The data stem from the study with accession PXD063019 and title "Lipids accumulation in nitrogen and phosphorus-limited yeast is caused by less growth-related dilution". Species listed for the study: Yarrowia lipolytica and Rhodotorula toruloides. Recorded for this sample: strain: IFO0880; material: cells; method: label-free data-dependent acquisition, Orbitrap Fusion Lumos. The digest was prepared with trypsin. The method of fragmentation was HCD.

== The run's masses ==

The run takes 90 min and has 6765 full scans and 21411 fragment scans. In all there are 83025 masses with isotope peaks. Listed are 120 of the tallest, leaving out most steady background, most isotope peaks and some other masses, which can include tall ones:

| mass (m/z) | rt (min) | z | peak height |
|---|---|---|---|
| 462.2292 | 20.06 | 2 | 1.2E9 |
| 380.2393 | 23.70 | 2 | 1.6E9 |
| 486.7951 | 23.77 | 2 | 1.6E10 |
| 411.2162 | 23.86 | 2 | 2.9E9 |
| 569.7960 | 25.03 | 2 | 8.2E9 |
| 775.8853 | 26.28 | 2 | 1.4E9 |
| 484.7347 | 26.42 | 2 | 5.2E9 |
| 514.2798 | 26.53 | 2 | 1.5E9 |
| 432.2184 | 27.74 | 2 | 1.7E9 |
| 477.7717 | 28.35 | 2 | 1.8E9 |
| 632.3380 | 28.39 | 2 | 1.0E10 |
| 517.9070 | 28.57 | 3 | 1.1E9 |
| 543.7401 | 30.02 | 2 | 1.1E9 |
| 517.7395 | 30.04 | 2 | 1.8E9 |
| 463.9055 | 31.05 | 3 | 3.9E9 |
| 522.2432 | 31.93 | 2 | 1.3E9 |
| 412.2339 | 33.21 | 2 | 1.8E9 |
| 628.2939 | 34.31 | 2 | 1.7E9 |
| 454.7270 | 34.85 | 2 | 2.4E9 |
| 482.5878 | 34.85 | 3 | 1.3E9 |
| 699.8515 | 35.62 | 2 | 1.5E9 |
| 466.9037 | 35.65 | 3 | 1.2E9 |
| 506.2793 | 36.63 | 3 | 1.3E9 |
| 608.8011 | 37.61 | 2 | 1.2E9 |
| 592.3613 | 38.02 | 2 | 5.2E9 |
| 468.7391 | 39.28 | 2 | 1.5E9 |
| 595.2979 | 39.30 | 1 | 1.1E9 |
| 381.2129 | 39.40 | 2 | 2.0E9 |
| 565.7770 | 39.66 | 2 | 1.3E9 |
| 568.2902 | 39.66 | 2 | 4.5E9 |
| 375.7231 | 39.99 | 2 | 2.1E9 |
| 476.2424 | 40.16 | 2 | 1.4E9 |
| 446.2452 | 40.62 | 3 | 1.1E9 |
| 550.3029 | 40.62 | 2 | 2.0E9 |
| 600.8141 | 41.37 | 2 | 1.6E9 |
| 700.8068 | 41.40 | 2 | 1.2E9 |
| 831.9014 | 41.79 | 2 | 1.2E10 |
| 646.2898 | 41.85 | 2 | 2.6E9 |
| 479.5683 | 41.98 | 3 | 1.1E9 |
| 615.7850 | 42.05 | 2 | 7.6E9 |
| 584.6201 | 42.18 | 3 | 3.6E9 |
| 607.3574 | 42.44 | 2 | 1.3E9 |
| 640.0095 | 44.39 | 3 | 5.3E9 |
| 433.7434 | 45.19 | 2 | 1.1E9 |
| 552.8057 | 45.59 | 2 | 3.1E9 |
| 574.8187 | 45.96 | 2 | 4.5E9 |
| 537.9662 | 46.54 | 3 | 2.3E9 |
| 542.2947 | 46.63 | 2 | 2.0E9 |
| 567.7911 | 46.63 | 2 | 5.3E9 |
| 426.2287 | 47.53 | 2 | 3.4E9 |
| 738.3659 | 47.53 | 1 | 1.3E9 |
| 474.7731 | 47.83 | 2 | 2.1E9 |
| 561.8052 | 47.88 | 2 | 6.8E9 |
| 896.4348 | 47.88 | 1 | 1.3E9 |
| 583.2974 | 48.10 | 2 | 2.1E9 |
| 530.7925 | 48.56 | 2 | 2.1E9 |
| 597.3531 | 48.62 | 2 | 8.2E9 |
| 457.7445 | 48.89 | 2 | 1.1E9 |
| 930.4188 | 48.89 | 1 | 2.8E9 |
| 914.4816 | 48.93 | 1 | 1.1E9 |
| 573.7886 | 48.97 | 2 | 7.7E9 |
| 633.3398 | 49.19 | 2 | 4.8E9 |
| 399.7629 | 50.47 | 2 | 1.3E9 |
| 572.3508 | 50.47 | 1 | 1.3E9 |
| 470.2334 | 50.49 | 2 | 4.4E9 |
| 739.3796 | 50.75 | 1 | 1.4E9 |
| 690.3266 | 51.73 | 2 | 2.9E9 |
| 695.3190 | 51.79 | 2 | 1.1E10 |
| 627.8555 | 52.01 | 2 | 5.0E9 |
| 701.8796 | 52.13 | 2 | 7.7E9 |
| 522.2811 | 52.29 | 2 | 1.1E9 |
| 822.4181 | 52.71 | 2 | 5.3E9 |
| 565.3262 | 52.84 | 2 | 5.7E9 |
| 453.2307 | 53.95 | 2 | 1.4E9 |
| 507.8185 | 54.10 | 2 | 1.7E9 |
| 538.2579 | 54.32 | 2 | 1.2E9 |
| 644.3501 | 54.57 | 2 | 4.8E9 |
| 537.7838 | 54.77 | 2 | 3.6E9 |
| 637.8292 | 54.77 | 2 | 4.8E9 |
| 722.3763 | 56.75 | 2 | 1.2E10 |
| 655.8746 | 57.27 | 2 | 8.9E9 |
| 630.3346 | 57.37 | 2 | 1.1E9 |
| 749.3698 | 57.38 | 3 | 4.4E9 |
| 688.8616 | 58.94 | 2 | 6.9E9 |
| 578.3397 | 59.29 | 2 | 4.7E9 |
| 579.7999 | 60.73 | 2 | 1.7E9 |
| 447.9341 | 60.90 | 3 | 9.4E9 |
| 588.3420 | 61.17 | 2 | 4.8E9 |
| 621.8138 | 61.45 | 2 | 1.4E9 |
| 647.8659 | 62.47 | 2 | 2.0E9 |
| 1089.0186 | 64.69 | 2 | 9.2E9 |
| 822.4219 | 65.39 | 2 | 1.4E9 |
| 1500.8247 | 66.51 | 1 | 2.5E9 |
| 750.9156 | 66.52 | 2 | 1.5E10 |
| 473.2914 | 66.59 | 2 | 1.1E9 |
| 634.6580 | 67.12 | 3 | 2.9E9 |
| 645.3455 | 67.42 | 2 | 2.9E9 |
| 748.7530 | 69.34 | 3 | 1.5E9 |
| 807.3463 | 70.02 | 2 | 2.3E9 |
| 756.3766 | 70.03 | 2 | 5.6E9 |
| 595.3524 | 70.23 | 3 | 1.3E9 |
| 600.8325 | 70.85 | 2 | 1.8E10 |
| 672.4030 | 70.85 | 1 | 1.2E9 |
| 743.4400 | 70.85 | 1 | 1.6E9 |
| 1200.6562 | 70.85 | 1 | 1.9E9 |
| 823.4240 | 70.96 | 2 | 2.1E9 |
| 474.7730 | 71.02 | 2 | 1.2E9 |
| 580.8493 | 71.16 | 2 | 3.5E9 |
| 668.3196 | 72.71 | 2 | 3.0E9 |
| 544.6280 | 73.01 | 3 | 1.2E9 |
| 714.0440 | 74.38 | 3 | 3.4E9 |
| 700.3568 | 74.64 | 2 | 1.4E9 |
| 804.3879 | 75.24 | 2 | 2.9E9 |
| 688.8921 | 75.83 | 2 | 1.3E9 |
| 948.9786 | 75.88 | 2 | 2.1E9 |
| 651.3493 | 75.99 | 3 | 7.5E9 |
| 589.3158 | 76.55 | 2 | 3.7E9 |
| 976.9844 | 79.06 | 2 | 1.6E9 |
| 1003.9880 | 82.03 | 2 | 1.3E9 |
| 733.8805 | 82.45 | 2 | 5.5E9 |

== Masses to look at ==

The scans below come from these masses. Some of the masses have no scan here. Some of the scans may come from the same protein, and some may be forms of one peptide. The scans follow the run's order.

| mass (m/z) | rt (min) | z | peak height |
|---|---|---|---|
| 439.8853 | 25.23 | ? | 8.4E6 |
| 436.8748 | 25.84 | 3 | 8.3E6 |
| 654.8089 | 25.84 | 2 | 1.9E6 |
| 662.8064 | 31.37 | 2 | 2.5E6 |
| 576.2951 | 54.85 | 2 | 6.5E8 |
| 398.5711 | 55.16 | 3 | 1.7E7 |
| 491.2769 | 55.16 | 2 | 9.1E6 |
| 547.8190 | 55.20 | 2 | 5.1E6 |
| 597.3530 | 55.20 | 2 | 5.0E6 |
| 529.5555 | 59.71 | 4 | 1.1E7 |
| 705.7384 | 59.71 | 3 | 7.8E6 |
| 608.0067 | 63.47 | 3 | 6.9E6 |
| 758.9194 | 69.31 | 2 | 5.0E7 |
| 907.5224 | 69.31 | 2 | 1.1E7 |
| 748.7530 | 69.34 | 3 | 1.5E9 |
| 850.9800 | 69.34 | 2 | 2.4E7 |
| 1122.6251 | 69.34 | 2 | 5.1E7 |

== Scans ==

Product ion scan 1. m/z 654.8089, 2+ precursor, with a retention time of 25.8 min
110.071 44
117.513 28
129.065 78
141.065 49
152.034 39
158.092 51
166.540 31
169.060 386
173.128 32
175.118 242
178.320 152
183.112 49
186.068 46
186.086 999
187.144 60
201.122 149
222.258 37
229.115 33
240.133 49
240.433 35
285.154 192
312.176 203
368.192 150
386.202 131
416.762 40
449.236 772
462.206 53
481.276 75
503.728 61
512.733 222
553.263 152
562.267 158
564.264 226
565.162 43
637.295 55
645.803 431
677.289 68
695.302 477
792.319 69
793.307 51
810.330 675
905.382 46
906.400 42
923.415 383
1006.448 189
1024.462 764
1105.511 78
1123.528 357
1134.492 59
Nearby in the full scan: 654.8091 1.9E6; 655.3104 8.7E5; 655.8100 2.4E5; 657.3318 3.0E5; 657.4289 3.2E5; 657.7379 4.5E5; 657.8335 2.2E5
Candidate peptides:
#1 GQVTIDMDHHR: 0.99
Protein: Eukaryotic translation initiation factor 3 subunit F (RHTO0S_02e01442g, A0A061AGY6)
Annotation: b2 = 186.086, y3 = 449.236, y8 = 1024.462, y6 = 810.330, y5 = 695.302, prec-H2O++ = 645.803, b2-NH3 = 169.060, y7 = 923.415, y9 = 1123.528, y1 = 175.118, y4 = 564.264, y8++ = 512.733, y2 = 312.176, b3 = 285.154, y8-H2O = 1006.448, y9++ = 562.267, y9-H2O++ = 553.263, b4-H2O = 368.192, internal-VT = 201.122, b4 = 386.202, y9-H2O = 1105.511, b5-H2O = 481.276, y6-H2O = 792.319, y5-H2O = 677.289, y8-H2O++ = 503.728, b10 = 1134.492, y7++ = 462.206, a2 = 158.092, y6-NH3 = 793.307, internal-VT-H2O = 183.112, imm(H) = 110.071, internal-ID = 229.115, internal-VT-CO = 173.128

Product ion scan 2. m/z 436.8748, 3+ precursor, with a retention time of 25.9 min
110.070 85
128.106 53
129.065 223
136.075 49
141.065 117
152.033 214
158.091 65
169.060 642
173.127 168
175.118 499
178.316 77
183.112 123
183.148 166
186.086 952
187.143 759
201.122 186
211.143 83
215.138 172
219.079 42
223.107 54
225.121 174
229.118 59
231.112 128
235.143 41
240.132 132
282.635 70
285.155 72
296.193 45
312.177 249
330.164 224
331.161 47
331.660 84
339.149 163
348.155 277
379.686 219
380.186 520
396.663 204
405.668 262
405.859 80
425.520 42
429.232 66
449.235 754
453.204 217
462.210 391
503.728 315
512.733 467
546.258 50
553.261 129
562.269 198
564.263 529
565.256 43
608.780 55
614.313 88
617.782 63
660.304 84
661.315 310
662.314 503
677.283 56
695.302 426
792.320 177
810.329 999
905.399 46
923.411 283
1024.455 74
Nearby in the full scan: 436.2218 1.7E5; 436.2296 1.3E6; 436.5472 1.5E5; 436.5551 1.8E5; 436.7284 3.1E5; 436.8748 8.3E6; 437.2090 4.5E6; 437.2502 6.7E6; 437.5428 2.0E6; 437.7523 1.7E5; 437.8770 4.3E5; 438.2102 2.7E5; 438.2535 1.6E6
Same neutral mass as scan 1, at another charge and at about the same time. Recurring here: scan 1's y4, y5, y6, y7, y7++, y8, y8++ and y9++.
Candidate peptides:
#1 GQVTIDMDHHR: 0.99
Protein: Eukaryotic translation initiation factor 3 subunit F (RHTO0S_02e01442g, A0A061AGY6)
Annotation: y6 = 810.329, b2 = 186.086, internal-TI-CO = 187.143, y3 = 449.235, b2-NH3 = 169.060, y4 = 564.263, y1 = 175.118, y8++ = 512.733, y5 = 695.302, y7++ = 462.210, y8-H2O++ = 503.728, y7 = 923.411, y5++ = 348.155, y6++ = 405.668, y2 = 312.177, internal-TID = 330.164, y7-H2O++ = 453.204, y6-H2O++ = 396.663, y9++ = 562.269, internal-VT = 201.122, y6-H2O = 792.320, y3++ = 225.121, internal-TI = 215.138, internal-VT-CO = 173.127, y5-H2O++ = 339.149, y9-H2O++ = 553.261, internal-VT-H2O = 183.112, b6 = 614.313, imm(H) = 110.070, y8 = 1024.455, b3 = 285.155, y4++ = 282.635, internal-VTID = 429.232, a2 = 158.091, y10-NH3++ = 617.782, internal-ID = 229.118, y7-H2O = 905.399

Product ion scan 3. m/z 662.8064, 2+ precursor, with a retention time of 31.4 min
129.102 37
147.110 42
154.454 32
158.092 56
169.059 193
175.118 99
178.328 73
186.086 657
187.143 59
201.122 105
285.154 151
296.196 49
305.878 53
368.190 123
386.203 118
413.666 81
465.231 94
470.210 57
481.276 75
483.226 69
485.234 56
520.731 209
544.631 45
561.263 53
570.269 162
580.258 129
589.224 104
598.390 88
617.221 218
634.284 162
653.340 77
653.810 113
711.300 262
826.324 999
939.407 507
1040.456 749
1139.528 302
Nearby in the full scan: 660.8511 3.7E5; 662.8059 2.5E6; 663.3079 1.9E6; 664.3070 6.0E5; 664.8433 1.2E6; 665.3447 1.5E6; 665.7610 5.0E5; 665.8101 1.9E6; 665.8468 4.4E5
Relative to scan 1, the neutral mass is about 16.00 Da heavier. Recurring here: that scan's b2, b3, b4 and y1. Moved by the same mass, divided by the ion's charge: that scan's y5 to 711.300, y6 to 826.324, y7 to 939.407, y7++ to 470.210, y8 to 1040.456.
Candidate peptides:
#1 GQVTIDM(+15.99)DHHR: 0.65
#2 GQVTIDMDH(+15.99)HR: 0.15
#3 GQVTIDMDHH(+15.99)R: 0.15
Same sequence; the site is what is uncertain.
Protein: Eukaryotic translation initiation factor 3 subunit F (RHTO0S_02e01442g, A0A061AGY6)
Annotation (top candidate): y6 = 826.324, y8 = 1040.456, b2 = 186.086, y7 = 939.407, y9 = 1139.528, y5 = 711.300, y8++ = 520.731, b2-NH3 = 169.059, y10++ = 634.284, y9++ = 570.269, b3 = 285.154, b4-H2O = 368.190, b4 = 386.203, prec-H2O++ = 653.810, internal-VT = 201.122, y1 = 175.118, y6++ = 413.666, b5-H2O = 481.276, y7++ = 470.210, a2 = 158.092, y9-H2O++ = 561.263

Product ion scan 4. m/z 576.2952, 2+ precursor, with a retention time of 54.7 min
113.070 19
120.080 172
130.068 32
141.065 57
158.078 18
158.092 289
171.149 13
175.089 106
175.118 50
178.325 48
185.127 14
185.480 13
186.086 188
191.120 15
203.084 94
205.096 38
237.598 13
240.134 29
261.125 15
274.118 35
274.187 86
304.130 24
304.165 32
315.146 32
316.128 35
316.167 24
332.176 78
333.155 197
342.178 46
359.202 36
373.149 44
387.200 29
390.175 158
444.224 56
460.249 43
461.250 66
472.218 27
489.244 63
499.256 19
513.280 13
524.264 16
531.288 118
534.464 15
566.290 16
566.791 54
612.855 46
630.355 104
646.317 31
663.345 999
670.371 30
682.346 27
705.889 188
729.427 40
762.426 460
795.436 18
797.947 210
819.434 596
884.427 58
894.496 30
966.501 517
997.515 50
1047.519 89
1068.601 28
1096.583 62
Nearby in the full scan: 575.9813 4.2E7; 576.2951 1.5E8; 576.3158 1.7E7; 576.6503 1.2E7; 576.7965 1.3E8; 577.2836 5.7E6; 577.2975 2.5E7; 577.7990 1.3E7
Candidate peptides:
#1 NAFGVPYEVR: 0.99
Protein: Eukaryotic translation initiation factor 3 subunit F (RHTO0S_02e01442g, A0A061AGY6)
Annotation: y5 = 663.345, y7 = 819.434, y8 = 966.501, a2 = 158.092, b3 = 333.155, b2 = 186.086, imm(F) = 120.080, b4 = 390.175, y2 = 274.187, y5++ = 332.176, a5 = 461.250, b5 = 489.244, y1 = 175.118, b4-NH3 = 373.149, internal-FG = 205.096, b3-NH3 = 316.128, internal-FGV = 304.165, b3-H2O = 315.146, y5-NH3 = 646.317, b5-NH3 = 472.218, y4 = 566.290, internal-PY = 261.125
Likely also present: MALADRPEIVVATPSR (3+), giving b2 = 203.084, b3 = 316.167, y3 = 359.202, y4 = 460.249, y5 = 531.288, y6 = 630.355, y7 = 729.427, b8 = 884.427, b9 = 997.515, y10 = 1068.601, b10 = 1096.583

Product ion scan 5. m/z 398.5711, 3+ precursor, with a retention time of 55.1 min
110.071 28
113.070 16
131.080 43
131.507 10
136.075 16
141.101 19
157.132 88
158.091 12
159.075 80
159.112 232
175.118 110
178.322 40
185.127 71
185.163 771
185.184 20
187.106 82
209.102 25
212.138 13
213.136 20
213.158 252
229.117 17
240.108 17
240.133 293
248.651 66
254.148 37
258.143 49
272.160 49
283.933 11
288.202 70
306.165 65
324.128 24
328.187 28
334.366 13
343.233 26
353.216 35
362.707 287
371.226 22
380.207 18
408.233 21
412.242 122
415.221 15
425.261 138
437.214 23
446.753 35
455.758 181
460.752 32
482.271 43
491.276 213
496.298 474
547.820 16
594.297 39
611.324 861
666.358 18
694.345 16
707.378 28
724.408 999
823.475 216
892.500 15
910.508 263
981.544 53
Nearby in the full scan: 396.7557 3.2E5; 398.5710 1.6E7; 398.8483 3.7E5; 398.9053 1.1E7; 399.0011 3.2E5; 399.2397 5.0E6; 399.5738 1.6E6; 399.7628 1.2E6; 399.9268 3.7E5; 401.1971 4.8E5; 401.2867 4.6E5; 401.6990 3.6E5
Candidate peptides:
#1 VLASVLDAHLR: 0.99
Protein: Eukaryotic translation initiation factor 3 subunit F (RHTO0S_02e01442g, A0A061AGY6)
Annotation: y6 = 724.408, y5 = 611.324, a2 = 185.163, y4 = 496.298, internal-ASV-H2O = 240.133, y6++ = 362.707, y8 = 910.508, b2 = 213.158, internal-SV-CO = 159.112, y7 = 823.475, y9++ = 491.276, y8++ = 455.758, y3 = 425.261, y7++ = 412.242, y1 = 175.118, internal-LA-CO = 157.132, internal-SV = 187.106, internal-AS = 159.075, internal-LA = 185.127, y2 = 288.202, y4++ = 248.651, y5++ = 306.165, y9 = 981.544, internal-LAS = 272.160, internal-ASV = 258.143, y9-H2O++ = 482.271, internal-AS-CO = 131.080, y5-NH3 = 594.297, internal-LAS-H2O = 254.148, y8-H2O++ = 446.753, b4-H2O = 353.216, imm(H) = 110.071, internal-VLD = 328.187, y6-NH3 = 707.378, a4 = 343.233, internal-AH = 209.102, internal-DAH = 324.128, internal-LDAH = 437.214, b4 = 371.226, y3-NH3 = 408.233, y3++ = 213.136, internal-LD = 229.117, y10++ = 547.820, internal-SVLD = 415.221, y8-H2O = 892.500, y1-NH3 = 158.091

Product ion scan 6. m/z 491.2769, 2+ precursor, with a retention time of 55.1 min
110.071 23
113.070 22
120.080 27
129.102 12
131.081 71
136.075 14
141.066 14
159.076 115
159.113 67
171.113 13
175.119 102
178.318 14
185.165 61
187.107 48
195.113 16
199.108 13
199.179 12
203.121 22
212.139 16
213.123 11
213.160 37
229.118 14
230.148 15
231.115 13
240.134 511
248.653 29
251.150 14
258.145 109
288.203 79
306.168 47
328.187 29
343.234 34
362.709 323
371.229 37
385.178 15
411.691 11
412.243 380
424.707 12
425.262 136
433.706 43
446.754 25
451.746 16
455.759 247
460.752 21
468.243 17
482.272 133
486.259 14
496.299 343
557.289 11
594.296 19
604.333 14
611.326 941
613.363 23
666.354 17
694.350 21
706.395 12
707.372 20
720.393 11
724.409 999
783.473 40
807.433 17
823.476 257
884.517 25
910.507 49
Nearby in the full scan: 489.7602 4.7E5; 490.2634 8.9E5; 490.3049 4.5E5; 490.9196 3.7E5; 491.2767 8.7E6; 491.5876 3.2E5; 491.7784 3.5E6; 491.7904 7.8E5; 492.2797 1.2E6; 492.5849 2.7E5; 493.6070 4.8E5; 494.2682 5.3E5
Against scan 5, this peptide measures about 212.15 Da lighter. The two peak together, so the shorter may have broken off the longer in the ion source. Shared peaks include that scan's y5, y5++, y6, y6++, y7, y7++, y8 and y8++. Shifted by that mass: scan 5's b4 to 159.076 (b2 here).
Candidate peptides:
#1 ASVLDAHLR: 0.99
Protein: Eukaryotic translation initiation factor 3 subunit F (RHTO0S_02e01442g, A0A061AGY6)
Annotation: y6 = 724.409, y5 = 611.326, b3-H2O = 240.134, y7++ = 412.243, y4 = 496.299, y6++ = 362.709, y7 = 823.476, y8++ = 455.759, y3 = 425.262, prec-H2O++ = 482.272, b2 = 159.076, b3 = 258.145, y1 = 175.119, y2 = 288.203, a2 = 131.081, internal-SV-CO = 159.113, internal-VL-CO = 185.165, y8 = 910.507, internal-SV = 187.107, y5++ = 306.168, b4 = 371.229, internal-VL = 213.160, a4 = 343.234, internal-VLD = 328.187, y4++ = 248.653, y8-H2O++ = 446.754, imm(H) = 110.071, b7 = 694.350, y5-NH3 = 594.296, a7 = 666.354, b5-H2O = 468.243, b8 = 807.433, a3 = 230.148, internal-LD = 229.118, b5 = 486.259, internal-HL = 251.150, b2-H2O = 141.066, y6-H2O = 706.395, b6 = 557.289

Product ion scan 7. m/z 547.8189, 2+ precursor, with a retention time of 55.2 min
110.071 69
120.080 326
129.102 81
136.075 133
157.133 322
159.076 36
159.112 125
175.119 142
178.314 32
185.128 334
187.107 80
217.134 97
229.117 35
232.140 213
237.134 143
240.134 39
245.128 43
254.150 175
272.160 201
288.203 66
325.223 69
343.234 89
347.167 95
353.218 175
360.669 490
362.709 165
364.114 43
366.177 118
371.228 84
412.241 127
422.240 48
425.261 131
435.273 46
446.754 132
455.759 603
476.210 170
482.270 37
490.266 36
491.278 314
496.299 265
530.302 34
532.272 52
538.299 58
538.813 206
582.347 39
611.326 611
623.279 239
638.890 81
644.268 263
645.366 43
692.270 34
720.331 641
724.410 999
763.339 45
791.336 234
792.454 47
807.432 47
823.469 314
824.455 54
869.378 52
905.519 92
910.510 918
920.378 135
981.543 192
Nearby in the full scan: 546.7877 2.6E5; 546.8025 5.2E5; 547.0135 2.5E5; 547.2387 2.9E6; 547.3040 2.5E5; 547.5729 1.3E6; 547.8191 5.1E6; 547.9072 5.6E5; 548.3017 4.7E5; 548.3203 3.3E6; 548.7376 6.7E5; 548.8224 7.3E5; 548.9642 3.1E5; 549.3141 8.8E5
Against scan 5, this peptide measures about 99.07 Da lighter. Shared peaks include that scan's y5, y6, y6++, y7++, y8, y8++, y9 and y9++. Shifted by that mass: scan 5's b4 to 272.160 (b3 here).
Candidate peptides:
#1 LASVLDAHLR: 0.99
Protein: Eukaryotic translation initiation factor 3 subunit F (RHTO0S_02e01442g, A0A061AGY6)
Annotation: y6 = 724.410, y8 = 910.510, y5 = 611.326, y8++ = 455.759, b2 = 185.128, a2 = 157.133, y9++ = 491.278, y4 = 496.299, prec-H2O++ = 538.813, b3 = 272.160, y9 = 981.543, b3-H2O = 254.150, b4-H2O = 353.218, y6++ = 362.709, y1 = 175.119, y8-H2O++ = 446.754, y3 = 425.261, y7++ = 412.241, internal-SV-CO = 159.112, a4 = 343.234, b4 = 371.228, internal-SV = 187.107, imm(H) = 110.071, y2 = 288.203, b8 = 807.432, y9-H2O++ = 482.270, internal-AS = 159.076, internal-LD = 229.117

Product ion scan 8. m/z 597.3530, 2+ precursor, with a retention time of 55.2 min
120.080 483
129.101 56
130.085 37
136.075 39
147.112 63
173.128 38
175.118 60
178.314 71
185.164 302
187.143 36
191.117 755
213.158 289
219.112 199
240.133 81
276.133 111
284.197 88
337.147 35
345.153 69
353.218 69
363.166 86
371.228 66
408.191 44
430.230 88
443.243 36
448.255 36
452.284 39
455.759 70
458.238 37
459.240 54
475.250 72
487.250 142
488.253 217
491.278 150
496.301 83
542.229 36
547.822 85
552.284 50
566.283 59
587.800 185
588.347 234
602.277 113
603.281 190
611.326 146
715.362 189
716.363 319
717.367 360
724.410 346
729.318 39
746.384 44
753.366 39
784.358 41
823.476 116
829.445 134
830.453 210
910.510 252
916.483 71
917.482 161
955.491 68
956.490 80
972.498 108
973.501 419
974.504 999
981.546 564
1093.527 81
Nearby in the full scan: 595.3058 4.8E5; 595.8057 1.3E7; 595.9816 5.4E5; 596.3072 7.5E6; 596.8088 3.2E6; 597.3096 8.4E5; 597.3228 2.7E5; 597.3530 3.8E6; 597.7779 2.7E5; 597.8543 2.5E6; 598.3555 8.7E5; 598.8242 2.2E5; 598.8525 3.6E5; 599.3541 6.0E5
Same neutral mass as scan 5, at another charge and at about the same time. Shared peaks include that scan's y5, y6, y7, y8, y8++, y9, y9++ and y10++.
Candidate peptides:
#1 VLASVLDAHLR: 0.99
Protein: Eukaryotic translation initiation factor 3 subunit F (RHTO0S_02e01442g, A0A061AGY6)
Annotation: y9 = 981.546, y6 = 724.410, a2 = 185.164, b2 = 213.158, y8 = 910.510, prec-H2O++ = 588.347, y9++ = 491.278, y5 = 611.326, y7 = 823.476, b3 = 284.197, y10++ = 547.822, y4 = 496.301, y8++ = 455.759, b4-H2O = 353.218, b4 = 371.228, y1 = 175.118, b5-H2O = 452.284

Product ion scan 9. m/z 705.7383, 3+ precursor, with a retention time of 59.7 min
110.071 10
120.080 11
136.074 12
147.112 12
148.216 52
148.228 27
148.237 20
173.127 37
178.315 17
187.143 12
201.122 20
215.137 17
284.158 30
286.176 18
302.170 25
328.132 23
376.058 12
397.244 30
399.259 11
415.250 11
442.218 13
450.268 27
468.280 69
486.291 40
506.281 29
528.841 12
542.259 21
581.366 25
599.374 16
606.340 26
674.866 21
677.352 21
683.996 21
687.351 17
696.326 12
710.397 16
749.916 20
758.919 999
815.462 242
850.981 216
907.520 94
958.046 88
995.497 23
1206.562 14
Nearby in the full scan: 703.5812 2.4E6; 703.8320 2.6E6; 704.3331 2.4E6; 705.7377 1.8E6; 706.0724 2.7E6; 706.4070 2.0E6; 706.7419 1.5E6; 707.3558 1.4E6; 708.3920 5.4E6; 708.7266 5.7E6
Candidate peptides:
#1 SLTLALPASSLPTAHRPVQR: 0.90
Protein: Eukaryotic translation initiation factor 3 subunit F (RHTO0S_02e01442g, A0A061AGY6)
Annotation: y14++ = 758.919, y15++ = 815.462, y16++ = 850.981, y17++ = 907.520, y18++ = 958.046, b5-H2O = 468.280, b5 = 486.291, a2 = 173.127, b3-H2O = 284.158, b4-H2O = 397.244, b3 = 302.170, b6-H2O = 581.366, y12++ = 674.866, y14-H2O++ = 749.916, b2 = 201.122, internal-TLA = 286.176, internal-LT = 215.137, b6 = 599.374, y13++ = 710.397, internal-LT-CO = 187.143, internal-LTLA = 399.259, b4 = 415.250, imm(H) = 110.071

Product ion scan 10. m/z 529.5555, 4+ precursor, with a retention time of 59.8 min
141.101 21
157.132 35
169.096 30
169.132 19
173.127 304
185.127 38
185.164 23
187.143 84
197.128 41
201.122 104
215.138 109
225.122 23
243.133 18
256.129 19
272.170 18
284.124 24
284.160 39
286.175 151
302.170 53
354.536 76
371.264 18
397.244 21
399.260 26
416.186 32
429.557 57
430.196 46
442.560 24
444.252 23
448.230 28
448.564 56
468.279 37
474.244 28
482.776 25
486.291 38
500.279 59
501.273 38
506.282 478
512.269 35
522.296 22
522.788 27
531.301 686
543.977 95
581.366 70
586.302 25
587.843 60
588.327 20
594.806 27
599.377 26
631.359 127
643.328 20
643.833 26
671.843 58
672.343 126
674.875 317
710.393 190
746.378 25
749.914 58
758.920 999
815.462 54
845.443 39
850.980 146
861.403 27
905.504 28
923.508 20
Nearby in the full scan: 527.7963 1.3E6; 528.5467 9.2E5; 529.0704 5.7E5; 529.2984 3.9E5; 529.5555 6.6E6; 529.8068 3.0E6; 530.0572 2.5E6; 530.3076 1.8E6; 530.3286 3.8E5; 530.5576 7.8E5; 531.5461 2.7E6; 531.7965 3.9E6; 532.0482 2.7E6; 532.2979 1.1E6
The same neutral mass as scan 9, at another charge and at about the same time. Recurring here: that scan's b3, b5, b6, y12++, y13++, y14++, y15++ and y16++.
Candidate peptides:
#1 SLTLALPASSLPTAHRPVQR: 0.99
Protein: Eukaryotic translation initiation factor 3 subunit F (RHTO0S_02e01442g, A0A061AGY6)
Annotation: y14++ = 758.920, y9++ = 531.301, y14+++ = 506.282, y12++ = 674.875, a2 = 173.127, y13++ = 710.393, internal-TLA = 286.175, y16++ = 850.980, y11++ = 631.359, internal-LT = 215.138, b2 = 201.122, y15+++ = 543.977, internal-LT-CO = 187.143, y9+++ = 354.536, b6-H2O = 581.366, y10++ = 587.843, y14-H2O++ = 749.914, y15++ = 815.462, b3 = 302.170, internal-PV = 197.128, b3-H2O = 284.160, internal-LA = 185.127, b5 = 486.291, b5-H2O = 468.279, internal-LA-CO = 157.132, internal-PA = 169.096, y9-NH3++ = 522.788, internal-LTLA = 399.260, b6 = 599.377, y8++ = 482.776, y9-H2O++ = 522.296, internal-PA-CO = 141.101, b4-H2O = 397.244, internal-PV-CO = 169.132, internal-PAS = 256.129

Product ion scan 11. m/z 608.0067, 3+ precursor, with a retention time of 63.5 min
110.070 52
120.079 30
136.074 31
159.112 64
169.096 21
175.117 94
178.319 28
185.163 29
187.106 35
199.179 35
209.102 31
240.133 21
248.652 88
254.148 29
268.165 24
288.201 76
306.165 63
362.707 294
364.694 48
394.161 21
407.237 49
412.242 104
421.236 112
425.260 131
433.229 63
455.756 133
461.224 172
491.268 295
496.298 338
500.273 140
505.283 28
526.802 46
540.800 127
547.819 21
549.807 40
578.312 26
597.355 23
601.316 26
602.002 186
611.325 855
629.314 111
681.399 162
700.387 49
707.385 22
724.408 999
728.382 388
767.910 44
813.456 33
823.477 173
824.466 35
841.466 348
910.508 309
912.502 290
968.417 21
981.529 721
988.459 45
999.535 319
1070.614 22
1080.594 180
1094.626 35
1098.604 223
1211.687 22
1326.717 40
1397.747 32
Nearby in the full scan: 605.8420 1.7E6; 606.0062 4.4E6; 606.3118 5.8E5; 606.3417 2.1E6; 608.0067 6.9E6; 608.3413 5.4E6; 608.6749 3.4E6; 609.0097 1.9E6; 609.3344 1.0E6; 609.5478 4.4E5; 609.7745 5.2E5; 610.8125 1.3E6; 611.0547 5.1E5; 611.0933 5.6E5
Candidate peptides:
#1 VH(+15.99)AHPAVLASVLDAHLR: 0.35
#2 VHAH(+15.99)PAVLASVLDAHLR: 0.35
Same sequence; the site is what is uncertain.
Protein: Eukaryotic translation initiation factor 3 subunit F (RHTO0S_02e01442g, A0A061AGY6), if the peptide is right
Annotation (top candidate): y6 = 724.408, y5 = 611.325, b7 = 728.382, b8 = 841.466, y4 = 496.298, b10 = 999.535, y8 = 910.508, y6++ = 362.707, b9 = 912.502, b11 = 1098.604, prec-H2O+++ = 602.002, b11-H2O = 1080.594, y7 = 823.477, b4 = 461.224, y13++ = 681.399, b10++ = 500.273, y8++ = 455.756, y3 = 425.260, b11-H2O++ = 540.800, b8++ = 421.236, b6 = 629.314, y7++ = 412.242, y1 = 175.117, y4++ = 248.652, y2 = 288.201, internal-SV-CO = 159.112, y5++ = 306.165, a4 = 433.229, imm(H) = 110.070, a7 = 700.387, b7++ = 364.694, b15++ = 767.910, b11++ = 549.807, b13 = 1326.717, internal-SV = 187.106, y10 = 1094.626, b14 = 1397.747, internal-AH = 209.102, a6 = 601.316, internal-PAV = 268.165, y11++ = 597.355, y6-NH3 = 707.385, b12 = 1211.687, a11 = 1070.614, y10++ = 547.819, internal-PA = 169.096

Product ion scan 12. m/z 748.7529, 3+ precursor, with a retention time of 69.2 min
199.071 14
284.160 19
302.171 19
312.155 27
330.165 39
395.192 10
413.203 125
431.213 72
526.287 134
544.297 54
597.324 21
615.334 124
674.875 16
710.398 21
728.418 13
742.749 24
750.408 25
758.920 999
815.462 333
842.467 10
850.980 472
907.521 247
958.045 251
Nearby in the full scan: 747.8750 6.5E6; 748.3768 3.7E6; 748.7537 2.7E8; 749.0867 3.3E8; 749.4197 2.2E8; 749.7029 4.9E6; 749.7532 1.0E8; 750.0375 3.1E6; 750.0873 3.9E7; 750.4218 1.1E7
Against scan 9, this peptide measures about 129.04 Da heavier. Recurring here: that scan's y12++, y13++, y14++, y15++, y16++, y17++ and y18++. Moved by the same mass: scan 9's b2 to 330.165 (b3 here), b3 to 431.213 (b4 here), b4 to 544.297 (b5 here), b5 to 615.334 (b6 here), b6 to 728.418 (b7 here).
Candidate peptides:
#1 (+42.01)-SSLTLALPASSLPTAHRPVQR: 0.90
Protein: Eukaryotic translation initiation factor 3 subunit F (RHTO0S_02e01442g, A0A061AGY6)
Annotation: y14++ = 758.920, y16++ = 850.980, y15++ = 815.462, y18++ = 958.045, y17++ = 907.521, b5-H2O = 526.287, b4-H2O = 413.203, b6 = 615.334, b4 = 431.213, b5 = 544.297, b3 = 330.165, b3-H2O = 312.155, y14-NH3++ = 750.408, prec-H2O+++ = 742.749, b6-H2O = 597.324, y13++ = 710.398, a3 = 302.171, y12++ = 674.875, b2-H2O = 199.071, b7 = 728.418, y16-NH3++ = 842.467

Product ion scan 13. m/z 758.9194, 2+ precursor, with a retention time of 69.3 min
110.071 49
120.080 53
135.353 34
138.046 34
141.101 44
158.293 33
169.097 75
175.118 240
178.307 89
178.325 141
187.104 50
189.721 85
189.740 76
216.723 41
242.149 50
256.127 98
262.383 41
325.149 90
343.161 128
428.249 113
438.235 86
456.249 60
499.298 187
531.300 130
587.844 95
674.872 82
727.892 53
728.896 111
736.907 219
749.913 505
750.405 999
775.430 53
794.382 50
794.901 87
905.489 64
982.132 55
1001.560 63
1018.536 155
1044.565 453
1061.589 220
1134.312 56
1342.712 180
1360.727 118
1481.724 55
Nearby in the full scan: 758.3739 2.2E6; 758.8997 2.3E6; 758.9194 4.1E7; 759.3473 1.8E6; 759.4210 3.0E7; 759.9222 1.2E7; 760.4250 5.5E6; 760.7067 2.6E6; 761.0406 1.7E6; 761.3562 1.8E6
Relative to scan 10, this peptide measures about 598.37 Da lighter. The peaks in common include that scan's y9++, y10++ and y12++.
Candidate peptides:
#1 PASSLPTAHRPVQR: 0.90
Protein: Eukaryotic translation initiation factor 3 subunit F (RHTO0S_02e01442g, A0A061AGY6)
Annotation: prec-NH3++ = 750.405, prec-H2O++ = 749.913, y9-NH3 = 1044.565, y1 = 175.118, y9 = 1061.589, y4 = 499.298, b13 = 1342.712, b10 = 1018.536, y9++ = 531.300, b4 = 343.161, a5 = 428.249, b3 = 256.127, y10++ = 587.844, b4-H2O = 325.149, b5-H2O = 438.235, y12++ = 674.872, b2 = 169.097, b5 = 456.249, y6-NH3 = 775.430, imm(H) = 110.071, a2 = 141.101

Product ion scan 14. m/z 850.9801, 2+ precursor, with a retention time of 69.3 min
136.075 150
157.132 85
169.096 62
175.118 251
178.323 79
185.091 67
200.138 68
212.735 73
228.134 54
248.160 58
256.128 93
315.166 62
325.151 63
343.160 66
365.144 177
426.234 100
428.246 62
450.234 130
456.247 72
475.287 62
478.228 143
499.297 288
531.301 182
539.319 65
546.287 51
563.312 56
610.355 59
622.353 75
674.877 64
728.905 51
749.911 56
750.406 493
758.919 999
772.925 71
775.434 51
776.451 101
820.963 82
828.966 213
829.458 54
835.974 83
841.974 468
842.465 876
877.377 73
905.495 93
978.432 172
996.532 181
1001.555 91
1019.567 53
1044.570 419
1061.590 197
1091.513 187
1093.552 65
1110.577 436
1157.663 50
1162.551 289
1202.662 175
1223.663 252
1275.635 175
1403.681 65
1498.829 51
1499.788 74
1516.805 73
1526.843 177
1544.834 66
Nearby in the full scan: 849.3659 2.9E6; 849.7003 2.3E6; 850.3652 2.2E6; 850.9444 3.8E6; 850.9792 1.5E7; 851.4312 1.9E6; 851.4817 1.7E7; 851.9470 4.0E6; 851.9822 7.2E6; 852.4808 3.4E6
Relative to scan 13, this peptide measures about 184.12 Da heavier. The two peak together, so the shorter may have broken off the longer in the ion source. Recurring here: scan 13's y1, y4, y9, y9++ and y12++. Moved by the same mass: scan 13's b10 to 1202.662 (b12 here), b13 to 1526.843 (b15 here).
Candidate peptides:
#1 ALPASSLPTAHRPVQR: 0.85
Protein: Eukaryotic translation initiation factor 3 subunit F (RHTO0S_02e01442g, A0A061AGY6)
Annotation: y14++ = 758.919, prec-NH3++ = 842.465, y14-NH3++ = 750.406, prec-H2O++ = 841.974, y9-NH3 = 1044.570, y4 = 499.297, y1 = 175.118, y9 = 1061.590, y9++ = 531.301, b15 = 1526.843, b12 = 1202.662, internal-PAS = 256.128, a2 = 157.132, b7-H2O = 622.353, y14-NH3 = 1499.788, internal-PASSL = 456.247, internal-VQ-CO = 200.138, internal-PASS = 343.160, y12++ = 674.877, internal-PA = 169.096, y14-H2O++ = 749.911, internal-VQ = 228.134, y14-H2O = 1498.829, y6-NH3 = 775.434, y10-NH3 = 1157.663

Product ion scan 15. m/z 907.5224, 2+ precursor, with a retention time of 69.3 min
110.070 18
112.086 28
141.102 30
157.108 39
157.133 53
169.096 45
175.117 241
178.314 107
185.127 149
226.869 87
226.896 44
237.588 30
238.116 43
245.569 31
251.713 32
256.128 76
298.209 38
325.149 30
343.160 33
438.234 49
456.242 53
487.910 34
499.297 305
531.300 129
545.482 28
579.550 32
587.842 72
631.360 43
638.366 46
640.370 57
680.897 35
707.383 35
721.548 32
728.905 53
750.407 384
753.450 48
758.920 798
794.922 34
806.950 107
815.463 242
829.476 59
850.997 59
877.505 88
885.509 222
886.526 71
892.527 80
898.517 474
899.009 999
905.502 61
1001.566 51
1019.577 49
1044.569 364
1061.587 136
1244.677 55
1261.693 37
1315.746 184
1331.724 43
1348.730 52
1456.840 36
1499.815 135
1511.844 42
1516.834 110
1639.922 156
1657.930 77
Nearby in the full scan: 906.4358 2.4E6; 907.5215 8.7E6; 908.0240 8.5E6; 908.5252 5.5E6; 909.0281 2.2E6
Against scan 14, the neutral mass is about 113.08 Da heavier. The two peak together, so the shorter may have broken off the longer in the ion source. The peaks in common include scan 14's y1, y4, y9, y9++ and y14++. Moved by the same mass: that scan's b12 to 1315.746 (b13 here), b15 to 1639.922 (b16 here).
Candidate peptides:
#1 LALPASSLPTAHRPVQR: 0.99
Protein: Eukaryotic translation initiation factor 3 subunit F (RHTO0S_02e01442g, A0A061AGY6)
Annotation: prec-NH3++ = 899.009, y14++ = 758.920, prec-H2O++ = 898.517, y14-NH3++ = 750.407, y9-NH3 = 1044.569, y4 = 499.297, y15++ = 815.463, y1 = 175.117, b13 = 1315.746, b16 = 1639.922, b2 = 185.127, y9 = 1061.587, y14-NH3 = 1499.815, y9++ = 531.300, y14 = 1516.834, y15-NH3++ = 806.950, internal-PAS = 256.128, y10++ = 587.842, b7 = 640.370, y11-NH3 = 1244.677, internal-PASSL = 456.242, a2 = 157.133, y12 = 1348.730, b8 = 753.450, y5-NH3 = 638.366, internal-PA = 169.096, internal-PAS-H2O = 238.116, y12-NH3 = 1331.724, y11++ = 631.360, b15 = 1511.844, y1-H2O = 157.108, b3 = 298.209, y11 = 1261.693, internal-PASS = 343.160, internal-PA-CO = 141.102, imm(R-NH3) = 112.086, imm(H) = 110.070

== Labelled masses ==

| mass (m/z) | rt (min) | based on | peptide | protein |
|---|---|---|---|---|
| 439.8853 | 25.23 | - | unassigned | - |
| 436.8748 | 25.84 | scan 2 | GQVTIDMDHHR | Eukaryotic translation initiation factor 3 subunit F (A0A061AGY6) |
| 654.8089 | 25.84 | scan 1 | GQVTIDMDHHR | Eukaryotic translation initiation factor 3 subunit F (A0A061AGY6) |
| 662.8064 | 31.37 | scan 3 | GQVTIDM(+15.99)DHHR (site uncertain) | Eukaryotic translation initiation factor 3 subunit F (A0A061AGY6) |
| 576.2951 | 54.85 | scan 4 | NAFGVPYEVR | Eukaryotic translation initiation factor 3 subunit F (A0A061AGY6) |
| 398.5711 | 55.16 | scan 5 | VLASVLDAHLR | Eukaryotic translation initiation factor 3 subunit F (A0A061AGY6) |
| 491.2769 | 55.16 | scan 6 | ASVLDAHLR | Eukaryotic translation initiation factor 3 subunit F (A0A061AGY6) |
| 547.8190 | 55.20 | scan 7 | LASVLDAHLR | Eukaryotic translation initiation factor 3 subunit F (A0A061AGY6) |
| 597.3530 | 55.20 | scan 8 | VLASVLDAHLR | Eukaryotic translation initiation factor 3 subunit F (A0A061AGY6) |
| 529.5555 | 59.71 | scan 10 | SLTLALPASSLPTAHRPVQR | Eukaryotic translation initiation factor 3 subunit F (A0A061AGY6) |
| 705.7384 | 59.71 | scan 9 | SLTLALPASSLPTAHRPVQR | Eukaryotic translation initiation factor 3 subunit F (A0A061AGY6) |
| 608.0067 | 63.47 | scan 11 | VH(+15.99)AHPAVLASVLDAHLR (only a guess) | Eukaryotic translation initiation factor 3 subunit F (A0A061AGY6), if the peptide is right |
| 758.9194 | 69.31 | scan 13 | PASSLPTAHRPVQR | Eukaryotic translation initiation factor 3 subunit F (A0A061AGY6) |
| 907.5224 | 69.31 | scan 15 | LALPASSLPTAHRPVQR | Eukaryotic translation initiation factor 3 subunit F (A0A061AGY6) |
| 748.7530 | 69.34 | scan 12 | (+42.01)-SSLTLALPASSLPTAHRPVQR | Eukaryotic translation initiation factor 3 subunit F (A0A061AGY6) |
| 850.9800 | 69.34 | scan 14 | ALPASSLPTAHRPVQR | Eukaryotic translation initiation factor 3 subunit F (A0A061AGY6) |
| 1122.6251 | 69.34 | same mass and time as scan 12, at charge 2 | (+42.01)-SSLTLALPASSLPTAHRPVQR | Eukaryotic translation initiation factor 3 subunit F (A0A061AGY6) |

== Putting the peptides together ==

- Scans 1, 2, 3, 4, 5, 6, 7, 8, 9, 10, 12, 13, 14 and 15: 10 peptides of Eukaryotic translation initiation factor 3 subunit F (RHTO0S_02e01442g, A0A061AGY6). These scans cover residues 2-22, 29-39, 66-75 and 78-88 of its 324 residues. Scan 11 may belong here too.